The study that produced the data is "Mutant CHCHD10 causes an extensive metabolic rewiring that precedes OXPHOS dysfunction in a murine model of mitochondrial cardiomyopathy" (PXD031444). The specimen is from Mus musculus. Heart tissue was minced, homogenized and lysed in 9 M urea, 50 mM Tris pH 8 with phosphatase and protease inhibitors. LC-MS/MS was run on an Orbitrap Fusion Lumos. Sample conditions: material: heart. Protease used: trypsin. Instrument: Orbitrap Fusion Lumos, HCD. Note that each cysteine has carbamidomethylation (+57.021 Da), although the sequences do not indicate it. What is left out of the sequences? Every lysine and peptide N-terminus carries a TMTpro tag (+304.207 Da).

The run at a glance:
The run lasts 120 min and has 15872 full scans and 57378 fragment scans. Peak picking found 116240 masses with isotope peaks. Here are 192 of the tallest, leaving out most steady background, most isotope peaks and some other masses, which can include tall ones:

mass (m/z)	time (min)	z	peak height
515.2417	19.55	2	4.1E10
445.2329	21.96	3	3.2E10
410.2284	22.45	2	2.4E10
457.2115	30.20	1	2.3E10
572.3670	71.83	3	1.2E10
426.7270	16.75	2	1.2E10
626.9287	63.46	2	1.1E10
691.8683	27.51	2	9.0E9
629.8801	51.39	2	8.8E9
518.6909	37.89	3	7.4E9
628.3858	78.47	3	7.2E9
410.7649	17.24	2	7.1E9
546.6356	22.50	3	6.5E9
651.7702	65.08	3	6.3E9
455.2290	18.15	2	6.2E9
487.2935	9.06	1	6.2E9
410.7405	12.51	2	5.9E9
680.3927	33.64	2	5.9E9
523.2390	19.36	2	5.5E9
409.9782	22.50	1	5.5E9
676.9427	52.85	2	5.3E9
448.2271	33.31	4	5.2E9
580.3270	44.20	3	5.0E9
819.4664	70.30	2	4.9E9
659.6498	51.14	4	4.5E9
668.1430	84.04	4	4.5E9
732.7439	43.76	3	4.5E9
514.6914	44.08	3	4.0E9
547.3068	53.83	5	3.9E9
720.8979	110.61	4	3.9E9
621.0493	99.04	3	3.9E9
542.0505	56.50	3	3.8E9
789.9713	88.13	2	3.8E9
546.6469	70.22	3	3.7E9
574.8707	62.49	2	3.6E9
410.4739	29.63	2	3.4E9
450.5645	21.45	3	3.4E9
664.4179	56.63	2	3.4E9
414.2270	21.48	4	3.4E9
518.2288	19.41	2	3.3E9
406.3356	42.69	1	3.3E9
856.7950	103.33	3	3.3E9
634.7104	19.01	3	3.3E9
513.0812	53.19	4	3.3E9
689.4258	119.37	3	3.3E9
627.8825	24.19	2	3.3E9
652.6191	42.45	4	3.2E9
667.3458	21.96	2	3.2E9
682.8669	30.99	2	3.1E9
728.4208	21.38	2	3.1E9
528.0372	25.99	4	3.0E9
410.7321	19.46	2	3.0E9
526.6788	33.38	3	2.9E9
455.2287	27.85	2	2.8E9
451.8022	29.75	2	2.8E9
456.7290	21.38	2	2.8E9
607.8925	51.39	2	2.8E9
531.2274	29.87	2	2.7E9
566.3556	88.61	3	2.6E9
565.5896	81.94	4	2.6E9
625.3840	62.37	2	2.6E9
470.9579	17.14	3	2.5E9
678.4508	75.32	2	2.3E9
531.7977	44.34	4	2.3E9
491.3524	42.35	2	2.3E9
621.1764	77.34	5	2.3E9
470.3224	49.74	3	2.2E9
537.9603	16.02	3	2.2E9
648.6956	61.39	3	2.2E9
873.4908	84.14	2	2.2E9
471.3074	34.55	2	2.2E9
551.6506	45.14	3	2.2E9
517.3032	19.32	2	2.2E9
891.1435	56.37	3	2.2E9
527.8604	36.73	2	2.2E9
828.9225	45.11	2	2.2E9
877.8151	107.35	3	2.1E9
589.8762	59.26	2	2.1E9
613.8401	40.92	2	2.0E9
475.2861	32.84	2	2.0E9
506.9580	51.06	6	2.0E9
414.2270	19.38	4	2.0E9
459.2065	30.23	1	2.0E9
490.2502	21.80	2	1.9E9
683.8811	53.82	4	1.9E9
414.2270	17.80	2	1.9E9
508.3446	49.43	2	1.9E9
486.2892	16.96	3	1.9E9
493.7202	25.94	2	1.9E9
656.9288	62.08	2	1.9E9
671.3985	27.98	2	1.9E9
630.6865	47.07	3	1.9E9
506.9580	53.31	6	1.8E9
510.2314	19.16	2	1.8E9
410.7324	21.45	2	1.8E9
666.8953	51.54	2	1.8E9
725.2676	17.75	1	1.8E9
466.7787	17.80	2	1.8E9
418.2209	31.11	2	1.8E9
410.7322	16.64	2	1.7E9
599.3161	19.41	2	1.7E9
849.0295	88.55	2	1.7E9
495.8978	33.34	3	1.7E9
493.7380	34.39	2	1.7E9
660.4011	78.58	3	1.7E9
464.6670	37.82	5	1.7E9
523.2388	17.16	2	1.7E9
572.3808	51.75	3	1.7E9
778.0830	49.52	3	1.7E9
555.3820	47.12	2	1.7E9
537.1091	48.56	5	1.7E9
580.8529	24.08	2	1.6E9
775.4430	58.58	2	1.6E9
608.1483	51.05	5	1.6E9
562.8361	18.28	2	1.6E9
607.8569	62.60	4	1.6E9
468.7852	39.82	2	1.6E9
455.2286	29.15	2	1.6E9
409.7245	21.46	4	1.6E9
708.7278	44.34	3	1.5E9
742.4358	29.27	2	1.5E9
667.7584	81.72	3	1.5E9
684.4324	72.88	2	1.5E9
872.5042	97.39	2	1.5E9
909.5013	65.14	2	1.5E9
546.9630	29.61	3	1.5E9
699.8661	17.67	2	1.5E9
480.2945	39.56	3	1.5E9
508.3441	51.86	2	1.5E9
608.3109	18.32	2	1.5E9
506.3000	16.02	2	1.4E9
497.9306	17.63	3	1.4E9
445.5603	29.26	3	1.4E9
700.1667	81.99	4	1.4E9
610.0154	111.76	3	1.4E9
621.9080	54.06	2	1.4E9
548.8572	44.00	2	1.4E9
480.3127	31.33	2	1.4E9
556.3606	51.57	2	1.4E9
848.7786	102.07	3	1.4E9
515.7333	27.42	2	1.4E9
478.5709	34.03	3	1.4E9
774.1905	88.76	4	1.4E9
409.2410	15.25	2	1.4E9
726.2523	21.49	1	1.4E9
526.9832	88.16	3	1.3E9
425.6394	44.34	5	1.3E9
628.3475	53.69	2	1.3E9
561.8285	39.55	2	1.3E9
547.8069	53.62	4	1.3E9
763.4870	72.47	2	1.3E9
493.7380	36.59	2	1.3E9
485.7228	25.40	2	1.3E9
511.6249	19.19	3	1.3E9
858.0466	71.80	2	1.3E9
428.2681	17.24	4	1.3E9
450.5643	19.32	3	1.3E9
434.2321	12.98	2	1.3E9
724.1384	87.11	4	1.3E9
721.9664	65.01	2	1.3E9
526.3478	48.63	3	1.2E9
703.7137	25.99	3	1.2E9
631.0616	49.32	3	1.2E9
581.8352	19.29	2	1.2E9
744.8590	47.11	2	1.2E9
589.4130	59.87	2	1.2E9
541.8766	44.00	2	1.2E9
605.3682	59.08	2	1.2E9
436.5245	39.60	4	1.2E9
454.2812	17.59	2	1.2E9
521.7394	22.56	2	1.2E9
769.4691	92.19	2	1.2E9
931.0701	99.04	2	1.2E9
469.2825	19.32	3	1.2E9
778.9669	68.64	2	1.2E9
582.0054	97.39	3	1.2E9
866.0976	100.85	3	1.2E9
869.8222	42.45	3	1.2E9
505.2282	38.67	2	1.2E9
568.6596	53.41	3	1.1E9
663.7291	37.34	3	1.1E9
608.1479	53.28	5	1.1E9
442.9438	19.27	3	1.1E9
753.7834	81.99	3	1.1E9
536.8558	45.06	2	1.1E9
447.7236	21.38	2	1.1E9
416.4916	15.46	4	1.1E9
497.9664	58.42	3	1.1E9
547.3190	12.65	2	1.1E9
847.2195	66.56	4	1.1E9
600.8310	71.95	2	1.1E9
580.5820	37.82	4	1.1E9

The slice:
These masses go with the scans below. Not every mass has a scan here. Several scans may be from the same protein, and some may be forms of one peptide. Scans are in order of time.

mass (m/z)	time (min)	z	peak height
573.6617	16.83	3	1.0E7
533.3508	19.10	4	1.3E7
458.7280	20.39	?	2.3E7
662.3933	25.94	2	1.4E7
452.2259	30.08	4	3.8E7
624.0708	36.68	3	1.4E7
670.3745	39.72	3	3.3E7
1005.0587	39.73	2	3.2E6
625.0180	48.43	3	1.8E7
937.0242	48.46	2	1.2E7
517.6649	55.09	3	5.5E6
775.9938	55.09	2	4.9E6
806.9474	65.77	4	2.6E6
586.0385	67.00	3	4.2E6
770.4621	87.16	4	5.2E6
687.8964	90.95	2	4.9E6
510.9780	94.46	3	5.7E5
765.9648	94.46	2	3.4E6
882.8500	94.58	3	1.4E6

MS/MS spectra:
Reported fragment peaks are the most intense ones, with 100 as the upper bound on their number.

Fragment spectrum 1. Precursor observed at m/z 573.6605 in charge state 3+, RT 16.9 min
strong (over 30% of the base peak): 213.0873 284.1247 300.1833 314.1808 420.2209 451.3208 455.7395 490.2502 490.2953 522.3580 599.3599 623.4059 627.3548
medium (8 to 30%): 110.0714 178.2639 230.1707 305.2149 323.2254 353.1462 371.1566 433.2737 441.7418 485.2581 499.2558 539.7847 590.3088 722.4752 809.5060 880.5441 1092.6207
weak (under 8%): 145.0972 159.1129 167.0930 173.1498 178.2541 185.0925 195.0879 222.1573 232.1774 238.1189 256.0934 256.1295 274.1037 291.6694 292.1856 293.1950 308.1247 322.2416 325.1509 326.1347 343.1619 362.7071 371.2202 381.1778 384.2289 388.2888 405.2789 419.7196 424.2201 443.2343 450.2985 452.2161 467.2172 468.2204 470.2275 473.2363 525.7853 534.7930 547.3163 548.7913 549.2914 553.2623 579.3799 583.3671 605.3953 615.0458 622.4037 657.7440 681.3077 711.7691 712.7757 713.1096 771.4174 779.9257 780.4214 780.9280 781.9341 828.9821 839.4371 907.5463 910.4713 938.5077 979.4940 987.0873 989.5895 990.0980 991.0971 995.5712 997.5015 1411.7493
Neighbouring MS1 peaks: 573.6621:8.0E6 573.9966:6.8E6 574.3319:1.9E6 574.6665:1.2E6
Fragment matches:
- 451.3208: y1
- 522.3580: y2
- 623.4059: y3
- 722.4752: y4
- 809.5060: y5
- 880.5441: y6
- 995.5712: y7
- 1092.6207: y8
- 433.2737: b1
- 490.2953: b2
- 627.3548: b3
- 314.1808: b3(2+)
- 362.7071: b4(2+)
- 839.4371: b5
- 420.2209: b5(2+)
- 910.4713: b6
- 455.7395: b6(2+)
- 997.5015: b7
- 499.2558: b7(2+)
- 548.7913: b8(2+)
- 605.3953: y3-18
- 979.4940: b7-18
- 490.2502: b7-18(2+)
- 539.7847: b8-18(2+)
- 590.3088: b9-18(2+)
- 405.2789: a1
- 599.3599: a3
- 167.0930: internal GH-28
- 185.0925: internal PD-28
- 195.0879: internal GH
- 213.0873: internal PD
- 256.0934: internal DAS-18
- 274.1037: internal DAS
- 284.1247: internal PDA
- 371.1566: internal PDAS
- 470.2275: internal PDASV
- 110.0714: H immonium
- 305.2149: cleaved tag
Proposed peptides:
#1 QGHPDASVTAK - confident, 99%

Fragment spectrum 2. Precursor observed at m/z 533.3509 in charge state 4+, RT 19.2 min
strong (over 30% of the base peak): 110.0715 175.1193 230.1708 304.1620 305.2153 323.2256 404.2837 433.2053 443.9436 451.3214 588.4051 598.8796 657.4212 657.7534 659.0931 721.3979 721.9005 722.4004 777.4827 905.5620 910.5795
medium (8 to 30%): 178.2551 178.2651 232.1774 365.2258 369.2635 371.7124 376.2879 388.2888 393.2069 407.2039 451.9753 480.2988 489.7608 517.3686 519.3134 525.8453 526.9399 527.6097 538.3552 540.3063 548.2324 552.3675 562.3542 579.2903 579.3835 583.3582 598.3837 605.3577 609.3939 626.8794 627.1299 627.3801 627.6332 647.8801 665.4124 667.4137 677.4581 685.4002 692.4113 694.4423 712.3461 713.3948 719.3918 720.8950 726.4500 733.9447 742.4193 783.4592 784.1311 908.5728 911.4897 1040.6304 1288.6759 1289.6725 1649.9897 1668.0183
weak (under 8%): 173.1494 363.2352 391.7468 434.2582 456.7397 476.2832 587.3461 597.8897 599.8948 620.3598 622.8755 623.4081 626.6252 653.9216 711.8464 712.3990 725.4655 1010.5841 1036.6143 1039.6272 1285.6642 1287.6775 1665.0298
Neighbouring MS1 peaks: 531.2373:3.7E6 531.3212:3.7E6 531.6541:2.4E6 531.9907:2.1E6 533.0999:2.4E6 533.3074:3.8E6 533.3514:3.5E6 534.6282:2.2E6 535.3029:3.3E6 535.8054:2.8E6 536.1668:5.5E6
Fragment matches:
- 451.3214: y1
- 538.3552: y2
- 609.3939: y3
- 777.4827: y5
- 653.9216: y7(2+)
- 369.2635: b1(2+)
- 677.4581: b4(2+)
- 451.9753: b4(3+)
- 305.2153: cleaved tag
Proposed peptides:
#1 KSPKPAASK - fairly confident, 90%

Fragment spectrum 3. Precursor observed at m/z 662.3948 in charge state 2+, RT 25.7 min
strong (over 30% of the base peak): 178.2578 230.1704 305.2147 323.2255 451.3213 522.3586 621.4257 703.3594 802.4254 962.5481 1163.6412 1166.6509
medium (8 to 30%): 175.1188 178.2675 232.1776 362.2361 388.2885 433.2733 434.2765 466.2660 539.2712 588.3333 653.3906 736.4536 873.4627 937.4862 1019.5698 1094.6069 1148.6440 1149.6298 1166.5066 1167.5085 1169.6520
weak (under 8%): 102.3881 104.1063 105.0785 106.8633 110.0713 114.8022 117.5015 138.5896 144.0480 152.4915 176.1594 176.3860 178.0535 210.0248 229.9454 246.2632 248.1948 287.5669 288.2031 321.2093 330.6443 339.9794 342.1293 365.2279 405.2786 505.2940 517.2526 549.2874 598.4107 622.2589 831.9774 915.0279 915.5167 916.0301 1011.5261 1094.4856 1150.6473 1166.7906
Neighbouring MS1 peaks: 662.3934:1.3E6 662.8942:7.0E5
Fragment matches:
- 451.3213: y1
- 522.3586: y2
- 621.4257: y3
- 736.4536: y4
- 962.5481: y6
- 362.2361: b1
- 588.3333: b3
- 703.3594: b4
- 802.4254: b5
- 873.4627: b6
- 653.3906: p-18(2+)
- 342.1293: internal PED
- 305.2147: cleaved tag
Proposed peptides:
#1 GPEDVAK - confident, 99%

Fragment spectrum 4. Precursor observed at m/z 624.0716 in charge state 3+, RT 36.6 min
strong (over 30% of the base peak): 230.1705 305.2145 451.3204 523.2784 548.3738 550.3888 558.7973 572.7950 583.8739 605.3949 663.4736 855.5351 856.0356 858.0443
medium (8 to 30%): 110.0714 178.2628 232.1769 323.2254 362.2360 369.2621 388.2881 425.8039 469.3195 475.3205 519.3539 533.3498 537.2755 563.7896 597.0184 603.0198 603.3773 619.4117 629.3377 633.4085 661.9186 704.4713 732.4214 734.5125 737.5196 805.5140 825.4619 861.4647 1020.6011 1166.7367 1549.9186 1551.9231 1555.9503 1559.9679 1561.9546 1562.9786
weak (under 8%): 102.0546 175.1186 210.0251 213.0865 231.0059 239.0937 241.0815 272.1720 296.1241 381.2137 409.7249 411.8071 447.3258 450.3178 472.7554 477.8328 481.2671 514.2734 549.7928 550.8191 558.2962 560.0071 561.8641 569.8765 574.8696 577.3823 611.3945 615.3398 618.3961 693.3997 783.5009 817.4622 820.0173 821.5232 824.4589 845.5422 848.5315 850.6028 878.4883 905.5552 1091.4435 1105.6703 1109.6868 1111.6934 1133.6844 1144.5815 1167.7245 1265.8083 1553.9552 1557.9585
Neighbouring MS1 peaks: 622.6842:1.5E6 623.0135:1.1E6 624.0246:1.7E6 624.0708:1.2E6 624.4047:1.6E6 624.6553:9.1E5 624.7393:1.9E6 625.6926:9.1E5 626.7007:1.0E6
Fragment matches:
- 451.3204: y1
- 548.3738: y2
- 605.3949: y3
- 805.5140: y5
- 1020.6011: y7
- 1133.6844: y8
- 737.5196: b1
- 369.2621: b1(2+)
- 850.6028: b2
- 425.8039: b2(2+)
- 469.3195: b3(2+)
- 533.3498: b4(2+)
- 1166.7367: b5
- 583.8739: b5(2+)
- 1265.8083: b6
- 633.4085: b6(2+)
- 661.9186: b7(2+)
- 574.8696: b5-18(2+)
- 618.3961: p-17(3+)
- 305.2145: cleaved tag
Proposed peptides:
#1 KLSQTVGPK - confident, 99%

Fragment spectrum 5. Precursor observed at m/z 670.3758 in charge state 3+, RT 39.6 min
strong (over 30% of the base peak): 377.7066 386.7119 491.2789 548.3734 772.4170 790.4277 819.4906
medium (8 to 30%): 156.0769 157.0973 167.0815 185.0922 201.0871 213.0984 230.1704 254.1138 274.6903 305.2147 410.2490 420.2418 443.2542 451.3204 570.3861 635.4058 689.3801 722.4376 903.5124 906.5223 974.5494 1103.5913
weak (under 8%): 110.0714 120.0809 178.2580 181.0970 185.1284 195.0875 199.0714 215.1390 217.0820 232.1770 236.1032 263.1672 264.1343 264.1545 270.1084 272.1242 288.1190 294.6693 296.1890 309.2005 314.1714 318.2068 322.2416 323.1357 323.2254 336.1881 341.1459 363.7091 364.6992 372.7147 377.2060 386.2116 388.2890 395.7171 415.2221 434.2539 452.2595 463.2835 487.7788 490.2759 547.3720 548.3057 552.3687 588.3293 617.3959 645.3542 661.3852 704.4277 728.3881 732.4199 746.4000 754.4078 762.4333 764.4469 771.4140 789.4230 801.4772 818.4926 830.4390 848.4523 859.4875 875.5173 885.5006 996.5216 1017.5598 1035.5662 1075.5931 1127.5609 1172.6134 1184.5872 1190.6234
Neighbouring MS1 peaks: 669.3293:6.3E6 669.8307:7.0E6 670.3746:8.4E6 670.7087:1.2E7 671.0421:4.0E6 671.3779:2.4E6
Fragment matches:
- 451.3204: y1
- 548.3734: y2
- 274.6903: y2(2+)
- 635.4058: y3
- 318.2068: y3(2+)
- 722.4376: y4
- 819.4906: y5
- 410.2490: y5(2+)
- 906.5223: y6
- 1035.5662: y7
- 420.2418: b1
- 491.2789: b2
- 588.3293: b3
- 689.3801: b4
- 790.4277: b5
- 903.5124: b6
- 974.5494: b7
- 1103.5913: b8
- 1190.6234: b9
- 617.3959: y3-18
- 309.2005: y3-18(2+)
- 704.4277: y4-18
- 801.4772: y5-18
- 1017.5598: y7-18
- 772.4170: b5-18
- 885.5006: b6-18
- 1172.6134: b9-18
- 463.2835: a2
- 661.3852: a4
- 762.4333: a5
- 875.5173: a6
- 1075.5931: a8
- 157.0973: internal SP-28
- 167.0815: internal SP-18
- 185.0922: internal SP
- 185.1284: internal LA
- 199.0714: internal ES-18
- 201.0871: internal AE
- 215.1390: internal TL
- 217.0820: internal ES
- 254.1138: internal SPS-18
- 270.1084: internal AES-18
- 272.1242: internal SPS
- 288.1190: internal AES
- 314.1714: internal LAE
- 415.2221: internal TLAE
- 305.2147: cleaved tag
Proposed peptides:
#1 DAPTTLAESPSSPK - confident, 99%

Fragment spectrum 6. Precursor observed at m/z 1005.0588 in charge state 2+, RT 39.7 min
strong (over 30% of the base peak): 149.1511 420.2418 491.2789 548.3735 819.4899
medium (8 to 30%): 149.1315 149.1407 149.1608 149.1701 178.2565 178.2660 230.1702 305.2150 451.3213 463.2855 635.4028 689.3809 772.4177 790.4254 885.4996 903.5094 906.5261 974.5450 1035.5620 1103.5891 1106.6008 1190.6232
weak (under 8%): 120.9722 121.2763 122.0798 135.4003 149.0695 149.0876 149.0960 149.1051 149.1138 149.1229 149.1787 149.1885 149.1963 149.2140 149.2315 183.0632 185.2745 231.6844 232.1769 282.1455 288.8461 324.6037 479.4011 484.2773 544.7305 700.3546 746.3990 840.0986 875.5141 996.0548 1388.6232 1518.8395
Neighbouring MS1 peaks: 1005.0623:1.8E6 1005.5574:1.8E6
Same neutral mass as scan 5, at another charge and at about the same time. Recurring here: that scan's b8, b9, y1, y2, y3, y5, y6 and y7.
Fragment matches:
- 451.3213: y1
- 548.3735: y2
- 635.4028: y3
- 819.4899: y5
- 906.5261: y6
- 1035.5620: y7
- 1106.6008: y8
- 1518.8395: y12
- 420.2418: b1
- 491.2789: b2
- 689.3809: b4
- 790.4254: b5
- 903.5094: b6
- 974.5450: b7
- 1103.5891: b8
- 1190.6232: b9
- 772.4177: b5-18
- 885.4996: b6-18
- 463.2855: a2
- 875.5141: a6
- 996.0548: p-18(2+)
- 484.2773: internal PTTLA
- 305.2150: cleaved tag
Proposed peptides:
#1 DAPTTLAESPSSPK - confident, 99%

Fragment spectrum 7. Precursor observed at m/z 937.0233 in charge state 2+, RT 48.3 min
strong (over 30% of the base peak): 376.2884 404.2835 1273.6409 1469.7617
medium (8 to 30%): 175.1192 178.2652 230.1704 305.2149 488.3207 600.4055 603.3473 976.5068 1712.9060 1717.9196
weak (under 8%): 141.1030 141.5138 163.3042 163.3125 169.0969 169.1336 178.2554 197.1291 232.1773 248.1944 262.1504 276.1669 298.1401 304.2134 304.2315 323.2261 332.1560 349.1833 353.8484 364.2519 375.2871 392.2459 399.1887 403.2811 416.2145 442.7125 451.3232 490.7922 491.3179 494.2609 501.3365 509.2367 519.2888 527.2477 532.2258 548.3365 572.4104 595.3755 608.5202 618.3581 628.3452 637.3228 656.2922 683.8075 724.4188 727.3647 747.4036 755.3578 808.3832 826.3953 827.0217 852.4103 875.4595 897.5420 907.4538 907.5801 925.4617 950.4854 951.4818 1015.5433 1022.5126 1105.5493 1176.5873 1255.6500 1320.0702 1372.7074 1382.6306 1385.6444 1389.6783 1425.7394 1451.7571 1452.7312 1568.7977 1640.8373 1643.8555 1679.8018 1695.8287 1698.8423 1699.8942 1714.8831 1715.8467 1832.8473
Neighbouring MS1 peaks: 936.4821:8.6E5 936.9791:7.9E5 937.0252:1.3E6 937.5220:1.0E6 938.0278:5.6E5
Fragment matches:
- 175.1192: y1
- 262.1504: y2
- 349.1833: y3
- 519.2888: y5
- 618.3581: y6
- 747.4036: y7
- 875.4595: y8
- 976.5068: y9
- 1105.5493: y10
- 1176.5873: y11
- 1273.6409: y12
- 637.3228: y12(2+)
- 1372.7074: y13
- 1469.7617: y14
- 404.2835: b1
- 501.3365: b2
- 600.4055: b3
- 897.5420: b6
- 332.1560: y3-17
- 1451.7571: y14-18
- 1452.7312: y14-17
- 376.2884: a1
- 572.4104: a3
- 141.1030: internal PA-28
- 169.0969: internal PA
- 169.1336: internal PV-28
- 197.1291: internal PV
- 298.1401: internal PAE
- 399.1887: internal PAET
- 494.2609: internal PVPAE
- 527.2477: internal PAETQ
- 656.2922: internal PAETQE
- 305.2149: cleaved tag
Proposed peptides:
#1 VPVPAETQEVAVSSR - confident, 99%

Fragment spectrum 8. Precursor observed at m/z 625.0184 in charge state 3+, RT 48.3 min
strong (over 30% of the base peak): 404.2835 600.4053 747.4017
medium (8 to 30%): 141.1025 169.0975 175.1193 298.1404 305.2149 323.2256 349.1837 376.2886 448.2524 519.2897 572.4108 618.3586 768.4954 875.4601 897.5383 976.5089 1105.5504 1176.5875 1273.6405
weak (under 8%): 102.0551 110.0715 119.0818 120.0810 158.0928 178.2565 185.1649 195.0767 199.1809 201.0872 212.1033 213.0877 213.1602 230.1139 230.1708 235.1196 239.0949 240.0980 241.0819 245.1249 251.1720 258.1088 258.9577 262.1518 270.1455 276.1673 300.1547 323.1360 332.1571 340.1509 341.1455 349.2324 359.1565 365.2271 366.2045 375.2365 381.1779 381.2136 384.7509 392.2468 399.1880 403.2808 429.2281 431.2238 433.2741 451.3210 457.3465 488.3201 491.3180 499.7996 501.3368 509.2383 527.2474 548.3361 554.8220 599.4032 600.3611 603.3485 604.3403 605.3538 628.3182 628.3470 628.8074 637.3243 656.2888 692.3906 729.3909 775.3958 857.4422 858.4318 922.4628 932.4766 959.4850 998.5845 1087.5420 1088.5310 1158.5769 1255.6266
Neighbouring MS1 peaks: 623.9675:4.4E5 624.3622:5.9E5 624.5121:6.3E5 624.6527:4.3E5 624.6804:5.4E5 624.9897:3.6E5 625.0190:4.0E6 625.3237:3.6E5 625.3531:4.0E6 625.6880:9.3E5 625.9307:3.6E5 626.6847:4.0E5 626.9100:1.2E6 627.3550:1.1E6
The same neutral mass as scan 7, in a different charge state and at about the same time. Shared peaks include scan 7's y6, y7, y8, y9, y10, y11, y12 and y12(2+).
Fragment matches:
- 175.1193: y1
- 262.1518: y2
- 349.1837: y3
- 448.2524: y4
- 519.2897: y5
- 618.3586: y6
- 747.4017: y7
- 875.4601: y8
- 976.5089: y9
- 1105.5504: y10
- 1176.5875: y11
- 1273.6405: y12
- 637.3243: y12(2+)
- 404.2835: b1
- 501.3368: b2
- 600.4053: b3
- 768.4954: b5
- 897.5383: b6
- 998.5845: b7
- 158.0928: y1-17
- 245.1249: y2-17
- 332.1571: y3-17
- 431.2238: y4-17
- 729.3909: y7-18
- 857.4422: y8-18
- 858.4318: y8-17
- 429.2281: y8-18(2+)
- 959.4850: y9-17
- 1087.5420: y10-18
- 1088.5310: y10-17
- 1158.5769: y11-18
- 1255.6266: y12-18
- 628.3182: y12-18(2+)
- 628.8074: y12-17(2+)
- 376.2886: a1
- 572.4108: a3
- 141.1025: internal PA-28
- 169.0975: internal PA
- 201.0872: internal AE
- 212.1033: internal TQ-18
- 230.1139: internal TQ
- 240.0980: internal QE-18
- 258.1088: internal QE
- 298.1404: internal PAE
- 300.1547: internal EVA
- 341.1455: internal ETQ-18
- 359.1565: internal ETQ
- 399.1880: internal PAET
- 527.2474: internal PAETQ
- 656.2888: internal PAETQE
- 102.0551: E immonium
- 305.2149: cleaved tag
Proposed peptides:
#1 VPVPAETQEVAVSSR - confident, 99%

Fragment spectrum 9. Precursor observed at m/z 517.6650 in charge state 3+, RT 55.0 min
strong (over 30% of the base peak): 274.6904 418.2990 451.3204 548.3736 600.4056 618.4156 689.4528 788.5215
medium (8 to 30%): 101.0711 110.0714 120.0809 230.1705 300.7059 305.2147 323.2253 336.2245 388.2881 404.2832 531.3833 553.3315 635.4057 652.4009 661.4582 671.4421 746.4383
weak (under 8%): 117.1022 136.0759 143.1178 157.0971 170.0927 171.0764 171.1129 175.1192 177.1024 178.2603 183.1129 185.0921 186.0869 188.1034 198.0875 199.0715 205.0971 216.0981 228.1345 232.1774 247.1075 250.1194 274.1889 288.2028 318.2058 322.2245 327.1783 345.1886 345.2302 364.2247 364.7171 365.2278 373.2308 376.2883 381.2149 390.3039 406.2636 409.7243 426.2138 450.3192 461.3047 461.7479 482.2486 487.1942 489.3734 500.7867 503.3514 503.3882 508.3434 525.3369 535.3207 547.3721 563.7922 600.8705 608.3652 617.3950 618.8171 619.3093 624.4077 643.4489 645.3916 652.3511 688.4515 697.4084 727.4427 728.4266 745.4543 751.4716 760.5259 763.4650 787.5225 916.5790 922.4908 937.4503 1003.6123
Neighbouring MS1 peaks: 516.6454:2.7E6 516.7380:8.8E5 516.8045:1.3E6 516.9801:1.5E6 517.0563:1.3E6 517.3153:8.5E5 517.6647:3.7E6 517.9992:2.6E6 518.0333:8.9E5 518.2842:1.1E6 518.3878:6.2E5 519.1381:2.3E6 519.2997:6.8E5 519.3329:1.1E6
Fragment matches:
- 451.3204: y1
- 548.3736: y2
- 274.6904: y2(2+)
- 635.4057: y3
- 318.2058: y3(2+)
- 763.4650: y4
- 418.2990: b1
- 531.3833: b2
- 618.4156: b3
- 689.4528: b4
- 788.5215: b5
- 916.5790: b6
- 1003.6123: b7
- 617.3950: y3-18
- 745.4543: y4-18
- 746.4383: y4-17
- 373.2308: y4-18(2+)
- 600.4056: b3-18
- 671.4421: b4-18
- 390.3039: a1
- 503.3882: a2
- 661.4582: a4
- 760.5259: a5
- 143.1178: internal AV-28
- 157.0971: internal SP-28
- 171.1129: internal AV
- 185.0921: internal SP
- 188.1034: internal QS-28
- 198.0875: internal QS-18
- 216.0981: internal QS
- 228.1345: internal VQ
- 101.0711: Q immonium
- 305.2147: cleaved tag
Proposed peptides:
#1 LISAVQSPK - confident, 99%

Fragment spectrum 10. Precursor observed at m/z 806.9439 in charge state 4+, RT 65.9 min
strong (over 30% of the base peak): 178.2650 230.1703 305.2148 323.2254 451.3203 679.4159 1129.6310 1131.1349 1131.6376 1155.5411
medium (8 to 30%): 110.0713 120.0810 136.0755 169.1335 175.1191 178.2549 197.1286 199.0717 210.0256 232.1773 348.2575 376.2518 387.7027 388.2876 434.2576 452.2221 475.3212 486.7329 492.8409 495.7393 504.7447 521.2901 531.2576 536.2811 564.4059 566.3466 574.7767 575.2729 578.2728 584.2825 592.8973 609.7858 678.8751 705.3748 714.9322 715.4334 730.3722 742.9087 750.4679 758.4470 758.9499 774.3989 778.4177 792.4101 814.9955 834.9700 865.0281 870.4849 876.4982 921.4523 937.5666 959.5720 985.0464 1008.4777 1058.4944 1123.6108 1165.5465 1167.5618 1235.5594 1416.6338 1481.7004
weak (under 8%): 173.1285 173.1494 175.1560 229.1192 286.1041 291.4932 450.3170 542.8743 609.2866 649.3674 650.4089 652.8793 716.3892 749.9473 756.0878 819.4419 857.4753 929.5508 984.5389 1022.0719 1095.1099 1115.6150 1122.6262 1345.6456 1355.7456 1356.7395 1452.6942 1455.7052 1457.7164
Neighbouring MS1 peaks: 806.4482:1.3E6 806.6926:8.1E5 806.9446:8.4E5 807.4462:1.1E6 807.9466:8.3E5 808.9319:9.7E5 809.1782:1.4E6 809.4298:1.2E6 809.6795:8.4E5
Fragment matches:
- 451.3203: y1
- 492.8409: y3(2+)
- 592.8973: y5(2+)
- 650.4089: y6(2+)
- 714.9322: y7(2+)
- 758.4470: y8(2+)
- 814.9955: y9(2+)
- 434.2576: b1
- 521.2901: b2
- 705.3748: b4
- 792.4101: b5
- 921.4523: b6
- 1008.4777: b7
- 774.3989: b5-18
- 1235.5594: b10-18
- 305.2148: cleaved tag
- 715.4334: y7(2+)+i
- 758.9499: y8(2+)+i
Proposed peptides:
#1 ESPSSQ(+0.98)SASSLEVLSEDTVTKK via the M+2 peak - fairly confident, 90%

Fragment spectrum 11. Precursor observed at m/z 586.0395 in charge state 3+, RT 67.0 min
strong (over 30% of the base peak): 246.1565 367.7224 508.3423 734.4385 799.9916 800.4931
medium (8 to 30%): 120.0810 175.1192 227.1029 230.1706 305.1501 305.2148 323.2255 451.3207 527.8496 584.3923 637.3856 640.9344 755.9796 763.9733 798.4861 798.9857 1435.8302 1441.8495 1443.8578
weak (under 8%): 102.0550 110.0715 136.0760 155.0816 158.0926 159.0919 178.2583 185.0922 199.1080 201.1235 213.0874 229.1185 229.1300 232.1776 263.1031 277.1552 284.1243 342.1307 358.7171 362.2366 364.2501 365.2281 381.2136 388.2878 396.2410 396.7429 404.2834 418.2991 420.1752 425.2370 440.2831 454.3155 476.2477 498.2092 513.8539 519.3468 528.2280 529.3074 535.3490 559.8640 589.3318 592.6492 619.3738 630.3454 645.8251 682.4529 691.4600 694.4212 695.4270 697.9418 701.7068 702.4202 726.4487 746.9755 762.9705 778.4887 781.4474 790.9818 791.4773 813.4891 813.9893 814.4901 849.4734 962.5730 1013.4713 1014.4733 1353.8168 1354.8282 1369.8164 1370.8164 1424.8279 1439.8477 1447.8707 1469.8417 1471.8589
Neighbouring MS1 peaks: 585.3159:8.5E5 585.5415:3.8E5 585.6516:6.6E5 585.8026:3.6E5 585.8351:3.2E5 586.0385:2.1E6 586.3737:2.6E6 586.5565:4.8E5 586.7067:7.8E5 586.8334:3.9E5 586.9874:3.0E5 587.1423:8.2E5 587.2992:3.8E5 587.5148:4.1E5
Fragment matches:
- 175.1192: y1
- 246.1565: y2
- 476.2477: y4
- 589.3318: y5
- 702.4202: y6
- 962.5730: y8
- 697.9418: y9(2+)
- 362.2366: b1
- 454.3155: b3(2+)
- 527.8496: b4(2+)
- 584.3923: b5(2+)
- 640.9344: b6(2+)
- 691.4600: b7(2+)
- 755.9796: b8(2+)
- 158.0926: y1-17
- 229.1300: y2-17
- 682.4529: b7-18(2+)
- 746.9755: b8-18(2+)
- 102.0550: E immonium
- 120.0810: F immonium
- 305.2148: cleaved tag
Proposed peptides:
#1 GKLFILTEAR - confident, 99%

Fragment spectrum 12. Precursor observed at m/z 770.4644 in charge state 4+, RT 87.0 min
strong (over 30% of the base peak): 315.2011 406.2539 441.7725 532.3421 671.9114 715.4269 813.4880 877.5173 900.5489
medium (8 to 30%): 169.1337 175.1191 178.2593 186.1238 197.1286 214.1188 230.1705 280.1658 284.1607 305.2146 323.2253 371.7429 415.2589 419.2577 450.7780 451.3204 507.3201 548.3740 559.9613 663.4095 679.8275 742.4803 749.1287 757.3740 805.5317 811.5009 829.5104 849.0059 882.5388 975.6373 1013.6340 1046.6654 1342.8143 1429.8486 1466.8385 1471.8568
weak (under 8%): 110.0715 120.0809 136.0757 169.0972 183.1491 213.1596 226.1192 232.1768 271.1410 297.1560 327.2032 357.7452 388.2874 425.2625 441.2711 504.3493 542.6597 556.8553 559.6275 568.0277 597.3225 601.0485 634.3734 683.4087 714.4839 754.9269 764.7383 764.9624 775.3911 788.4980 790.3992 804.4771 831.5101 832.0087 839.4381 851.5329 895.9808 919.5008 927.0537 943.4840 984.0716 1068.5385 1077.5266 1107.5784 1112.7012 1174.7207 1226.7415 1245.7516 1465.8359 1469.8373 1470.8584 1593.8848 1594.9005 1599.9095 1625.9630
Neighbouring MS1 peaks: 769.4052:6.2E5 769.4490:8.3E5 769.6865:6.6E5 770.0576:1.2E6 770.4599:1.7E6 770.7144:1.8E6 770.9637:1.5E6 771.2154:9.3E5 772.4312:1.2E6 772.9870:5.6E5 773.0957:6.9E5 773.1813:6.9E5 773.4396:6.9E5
Fragment matches:
- 451.3204: y1
- 975.6373: y6
- 1046.6654: y7
- 1174.7207: y8
- 1245.7516: y9
- 1342.8143: y10
- 671.9114: y10(2+)
- 1429.8486: y11
- 715.4269: y11(2+)
- 764.9624: y12(2+)
- 1625.9630: y13
- 813.4880: y13(2+)
- 542.6597: y13(3+)
- 849.0059: y14(2+)
- 877.5173: y15(2+)
- 927.0537: y16(2+)
- 984.0716: y17(2+)
- 419.2577: b1
- 532.3421: b2
- 742.4803: b4
- 829.5104: b5
- 900.5489: b6
- 1013.6340: b7
- 1112.7012: b8
- 1226.7415: b9
- 788.4980: y4-17
- 804.4771: y13-18(2+)
- 811.5009: b5-18
- 882.5388: b6-18
- 504.3493: a2
- 714.4839: a4
- 169.0972: internal AP
- 169.1337: internal PV-28
- 186.1238: internal VN-28
- 197.1286: internal PV
- 213.1596: internal LV
- 214.1188: internal VN
- 226.1192: internal GAP
- 271.1410: internal NVG
- 284.1607: internal PVS
- 297.1560: internal PAQ
- 327.2032: internal LVN
- 305.2146: cleaved tag
Proposed peptides:
#1 NLPISALVNVGAPVSPAQAGLPTRK - confident, 99%

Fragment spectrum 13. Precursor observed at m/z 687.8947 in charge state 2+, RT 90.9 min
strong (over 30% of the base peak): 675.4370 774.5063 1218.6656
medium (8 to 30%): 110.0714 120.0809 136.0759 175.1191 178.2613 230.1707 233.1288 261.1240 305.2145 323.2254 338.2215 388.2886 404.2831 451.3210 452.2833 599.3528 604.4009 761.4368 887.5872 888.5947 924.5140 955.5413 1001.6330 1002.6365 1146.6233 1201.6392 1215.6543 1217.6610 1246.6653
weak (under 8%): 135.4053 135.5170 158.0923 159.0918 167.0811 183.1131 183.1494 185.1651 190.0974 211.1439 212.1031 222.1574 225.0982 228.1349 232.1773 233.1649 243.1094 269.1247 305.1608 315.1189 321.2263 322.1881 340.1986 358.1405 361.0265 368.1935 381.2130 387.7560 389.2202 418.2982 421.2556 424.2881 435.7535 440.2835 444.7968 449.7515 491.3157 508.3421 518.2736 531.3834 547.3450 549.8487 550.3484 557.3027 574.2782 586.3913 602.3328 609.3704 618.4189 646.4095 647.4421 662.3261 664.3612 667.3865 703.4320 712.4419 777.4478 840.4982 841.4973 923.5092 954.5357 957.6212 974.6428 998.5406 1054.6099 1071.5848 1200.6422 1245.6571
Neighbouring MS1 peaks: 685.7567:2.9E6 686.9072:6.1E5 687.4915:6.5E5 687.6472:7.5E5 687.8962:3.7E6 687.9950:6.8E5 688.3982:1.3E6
Fragment matches:
- 175.1191: y1
- 322.1881: y2
- 421.2556: y3
- 923.5092: y7
- 452.2833: b1
- 599.3528: b2
- 712.4419: b3
- 840.4982: b4
- 954.5357: b5
- 158.0923: y1-17
- 305.1608: y2-17
- 518.2736: y4-17
- 424.2881: a1
- 120.0809: F immonium
- 305.2145: cleaved tag
Proposed peptides:
#1 FFIQNVFR - fairly confident, 90%

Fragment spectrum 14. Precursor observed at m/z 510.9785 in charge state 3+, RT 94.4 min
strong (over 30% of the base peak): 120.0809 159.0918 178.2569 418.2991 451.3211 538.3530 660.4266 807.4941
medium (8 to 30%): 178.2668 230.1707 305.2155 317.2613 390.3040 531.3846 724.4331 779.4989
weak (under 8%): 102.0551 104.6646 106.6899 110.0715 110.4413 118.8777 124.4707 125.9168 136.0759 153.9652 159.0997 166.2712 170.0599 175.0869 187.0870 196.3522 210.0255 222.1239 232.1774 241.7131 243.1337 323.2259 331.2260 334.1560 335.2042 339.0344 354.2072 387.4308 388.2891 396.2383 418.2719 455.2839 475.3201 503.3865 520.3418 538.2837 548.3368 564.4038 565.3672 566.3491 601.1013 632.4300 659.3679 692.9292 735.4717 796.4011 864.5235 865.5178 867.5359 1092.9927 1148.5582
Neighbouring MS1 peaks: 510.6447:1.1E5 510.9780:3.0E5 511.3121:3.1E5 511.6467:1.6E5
Fragment matches:
- 451.3211: y1
- 538.3530: y2
- 724.4331: y3
- 418.2991: b1
- 531.3846: b2
- 660.4266: b3
- 807.4941: b4
- 520.3418: y2-18
- 354.2072: y3-17(2+)
- 390.3040: a1
- 503.3865: a2
- 632.4300: a3
- 779.4989: a4
- 243.1337: internal LE
- 334.1560: internal FW
- 102.0551: E immonium
- 120.0809: F immonium
- 159.0918: W immonium
- 305.2155: cleaved tag
Proposed peptides:
#1 ILEFWSK - fairly confident, 95%

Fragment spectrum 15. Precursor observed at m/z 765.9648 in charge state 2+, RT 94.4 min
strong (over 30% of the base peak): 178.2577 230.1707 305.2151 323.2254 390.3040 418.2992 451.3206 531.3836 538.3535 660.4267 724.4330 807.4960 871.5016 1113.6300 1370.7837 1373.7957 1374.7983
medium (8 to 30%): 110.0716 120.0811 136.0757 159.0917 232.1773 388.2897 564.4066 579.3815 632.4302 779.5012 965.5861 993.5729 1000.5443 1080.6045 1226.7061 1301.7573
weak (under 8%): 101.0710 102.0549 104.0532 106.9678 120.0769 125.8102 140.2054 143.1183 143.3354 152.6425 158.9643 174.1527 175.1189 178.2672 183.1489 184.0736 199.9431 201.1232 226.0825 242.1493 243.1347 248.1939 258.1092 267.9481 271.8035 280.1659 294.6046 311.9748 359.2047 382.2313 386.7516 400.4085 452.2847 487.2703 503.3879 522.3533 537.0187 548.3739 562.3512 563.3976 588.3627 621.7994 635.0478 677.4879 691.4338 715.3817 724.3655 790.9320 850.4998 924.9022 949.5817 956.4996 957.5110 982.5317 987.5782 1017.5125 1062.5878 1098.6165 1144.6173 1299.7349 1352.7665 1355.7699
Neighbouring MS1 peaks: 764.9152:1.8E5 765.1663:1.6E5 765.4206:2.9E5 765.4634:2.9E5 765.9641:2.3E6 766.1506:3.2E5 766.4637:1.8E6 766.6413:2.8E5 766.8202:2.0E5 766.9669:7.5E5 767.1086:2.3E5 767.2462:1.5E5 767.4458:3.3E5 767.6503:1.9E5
Same neutral mass as scan 14, in a different charge state and at about the same time. Recurring here: that scan's b1, b2, b3, b4, y1, y2 and y3.
Fragment matches:
- 451.3206: y1
- 538.3535: y2
- 724.4330: y3
- 871.5016: y4
- 1000.5443: y5
- 1113.6300: y6
- 418.2992: b1
- 531.3836: b2
- 660.4267: b3
- 807.4960: b4
- 993.5729: b5
- 1080.6045: b6
- 982.5317: y5-18
- 1062.5878: b6-18
- 390.3040: a1
- 503.3879: a2
- 632.4302: a3
- 779.5012: a4
- 965.5861: a5
- 243.1347: internal LE
- 102.0549: E immonium
- 120.0811: F immonium
- 159.0917: W immonium
- 305.2151: cleaved tag
Proposed peptides:
#1 ILEFWSK - confident, 99%

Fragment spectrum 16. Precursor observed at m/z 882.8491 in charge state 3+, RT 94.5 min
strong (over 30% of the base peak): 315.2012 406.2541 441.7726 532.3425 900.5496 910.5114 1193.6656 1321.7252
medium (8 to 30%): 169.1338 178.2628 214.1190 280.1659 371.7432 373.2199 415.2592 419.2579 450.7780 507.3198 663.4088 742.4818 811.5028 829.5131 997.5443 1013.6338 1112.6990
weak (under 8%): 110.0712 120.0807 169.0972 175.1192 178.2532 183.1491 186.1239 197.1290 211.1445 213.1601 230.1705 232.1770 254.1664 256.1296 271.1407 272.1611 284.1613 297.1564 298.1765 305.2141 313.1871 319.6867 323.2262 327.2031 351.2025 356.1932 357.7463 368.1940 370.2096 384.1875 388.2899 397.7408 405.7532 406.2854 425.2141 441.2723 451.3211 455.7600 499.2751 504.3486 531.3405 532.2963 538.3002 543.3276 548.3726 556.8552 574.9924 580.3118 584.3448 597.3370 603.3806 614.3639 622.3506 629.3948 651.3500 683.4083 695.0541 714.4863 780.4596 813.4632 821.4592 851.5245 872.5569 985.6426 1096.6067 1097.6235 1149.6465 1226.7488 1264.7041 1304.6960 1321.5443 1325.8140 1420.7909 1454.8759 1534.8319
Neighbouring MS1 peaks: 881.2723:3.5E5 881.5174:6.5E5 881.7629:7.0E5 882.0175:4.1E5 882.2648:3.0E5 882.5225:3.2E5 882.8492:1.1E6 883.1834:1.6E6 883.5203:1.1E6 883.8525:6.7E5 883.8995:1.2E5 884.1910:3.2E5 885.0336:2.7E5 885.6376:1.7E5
Relative to scan 12, this peptide measures about 432.30 Da lighter. Recurring here: that scan's b1, b2, b4, b5, b6, b7, b8 and b9. Shifted by that mass, divided by the ion's charge: scan 12's y6 to 543.3276 (y5 here), y7 to 614.3639 (y6 here), y9 to 813.4632 (y8 here), y10 to 910.5114 (y9 here), y10(2+) to 455.7600 (y9(2+) here).
Fragment matches:
- 175.1192: y1
- 373.2199: y3
- 543.3276: y5
- 614.3639: y6
- 813.4632: y8
- 910.5114: y9
- 455.7600: y9(2+)
- 997.5443: y10
- 499.2751: y10(2+)
- 1096.6067: y11
- 1193.6656: y12
- 597.3370: y12(2+)
- 1264.7041: y13
- 1321.7252: y14
- 1420.7909: y15
- 1534.8319: y16
- 419.2579: b1
- 532.3425: b2
- 629.3948: b3
- 742.4818: b4
- 829.5131: b5
- 900.5496: b6
- 1013.6338: b7
- 1112.6990: b8
- 1226.7488: b9
- 1325.8140: b10
- 356.1932: y3-17
- 1304.6960: y14-17
- 811.5028: b5-18
- 504.3486: a2
- 714.4863: a4
- 872.5569: a6
- 985.6426: a7
- 169.0972: internal AP
- 169.1338: internal PV-28
- 183.1491: internal LP-28
- 186.1239: internal VN-28
- 197.1290: internal PV
- 211.1445: internal LP
- 213.1601: internal LV
- 214.1190: internal VN
- 256.1296: internal SPA
- 271.1407: internal NVG
- 272.1611: internal ISA
- 280.1659: internal PIS-18
- 284.1613: internal PVS
- 297.1564: internal PAQ
- 298.1765: internal PIS
- 313.1871: internal VNV
- 327.2031: internal LVN
- 368.1940: internal PAQA
- 370.2096: internal VNVG
- 384.1875: internal SPAQ
- 425.2141: internal PAQAG
- 538.3002: internal PAQAGL
- 580.3118: internal PVSPAQ
- 305.2141: cleaved tag
Proposed peptides:
#1 NLPISALVNVGAPVSPAQAGLPTR - confident, 99%

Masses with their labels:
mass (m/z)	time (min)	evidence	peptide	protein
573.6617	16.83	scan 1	QGHPDASVTAK	Naca
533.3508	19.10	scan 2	KSPKPAASK	Naca
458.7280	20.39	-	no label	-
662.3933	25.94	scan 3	GPEDVAK	Iars1
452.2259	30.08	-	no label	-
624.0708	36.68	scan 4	KLSQTVGPK	Naca
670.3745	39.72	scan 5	DAPTTLAESPSSPK	Naca
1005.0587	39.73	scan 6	DAPTTLAESPSSPK	Naca
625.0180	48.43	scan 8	VPVPAETQEVAVSSR	Naca
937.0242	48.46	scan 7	VPVPAETQEVAVSSR	Naca
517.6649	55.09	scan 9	LISAVQSPK	Naca
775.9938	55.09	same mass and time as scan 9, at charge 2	LISAVQSPK	Naca
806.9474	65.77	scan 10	ESPSSQ(+0.98)SASSLEVLSEDTVTKK via the M+2 peak	Naca
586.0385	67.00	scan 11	GKLFILTEAR	Iars1
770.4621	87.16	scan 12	NLPISALVNVGAPVSPAQAGLPTRK	Naca
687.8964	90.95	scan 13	FFIQNVFR	Iars1
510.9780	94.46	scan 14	ILEFWSK	Iars1
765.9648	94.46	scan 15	ILEFWSK	Iars1
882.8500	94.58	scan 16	NLPISALVNVGAPVSPAQAGLPTR	Naca

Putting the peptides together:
- Scans 1, 2, 4, 5, 6, 7, 8, 9, 10, 12 and 16: 9 peptides of Nascent polypeptide-associated complex subunit alpha, muscle-specific form (Naca, P70670). These scans cover residues 480-504, 518-539, 680-690, 802-810, 982-990, 1435-1443, 1481-1494 and 1529-1543 of its 2187 residues.
- Scans 3, 11, 13, 14 and 15: 4 peptides of Isoleucine--tRNA ligase, cytoplasmic (Iars1, Q8BU30). These scans cover residues 18-24, 104-110, 253-262 and 662-669 of its 1262 residues.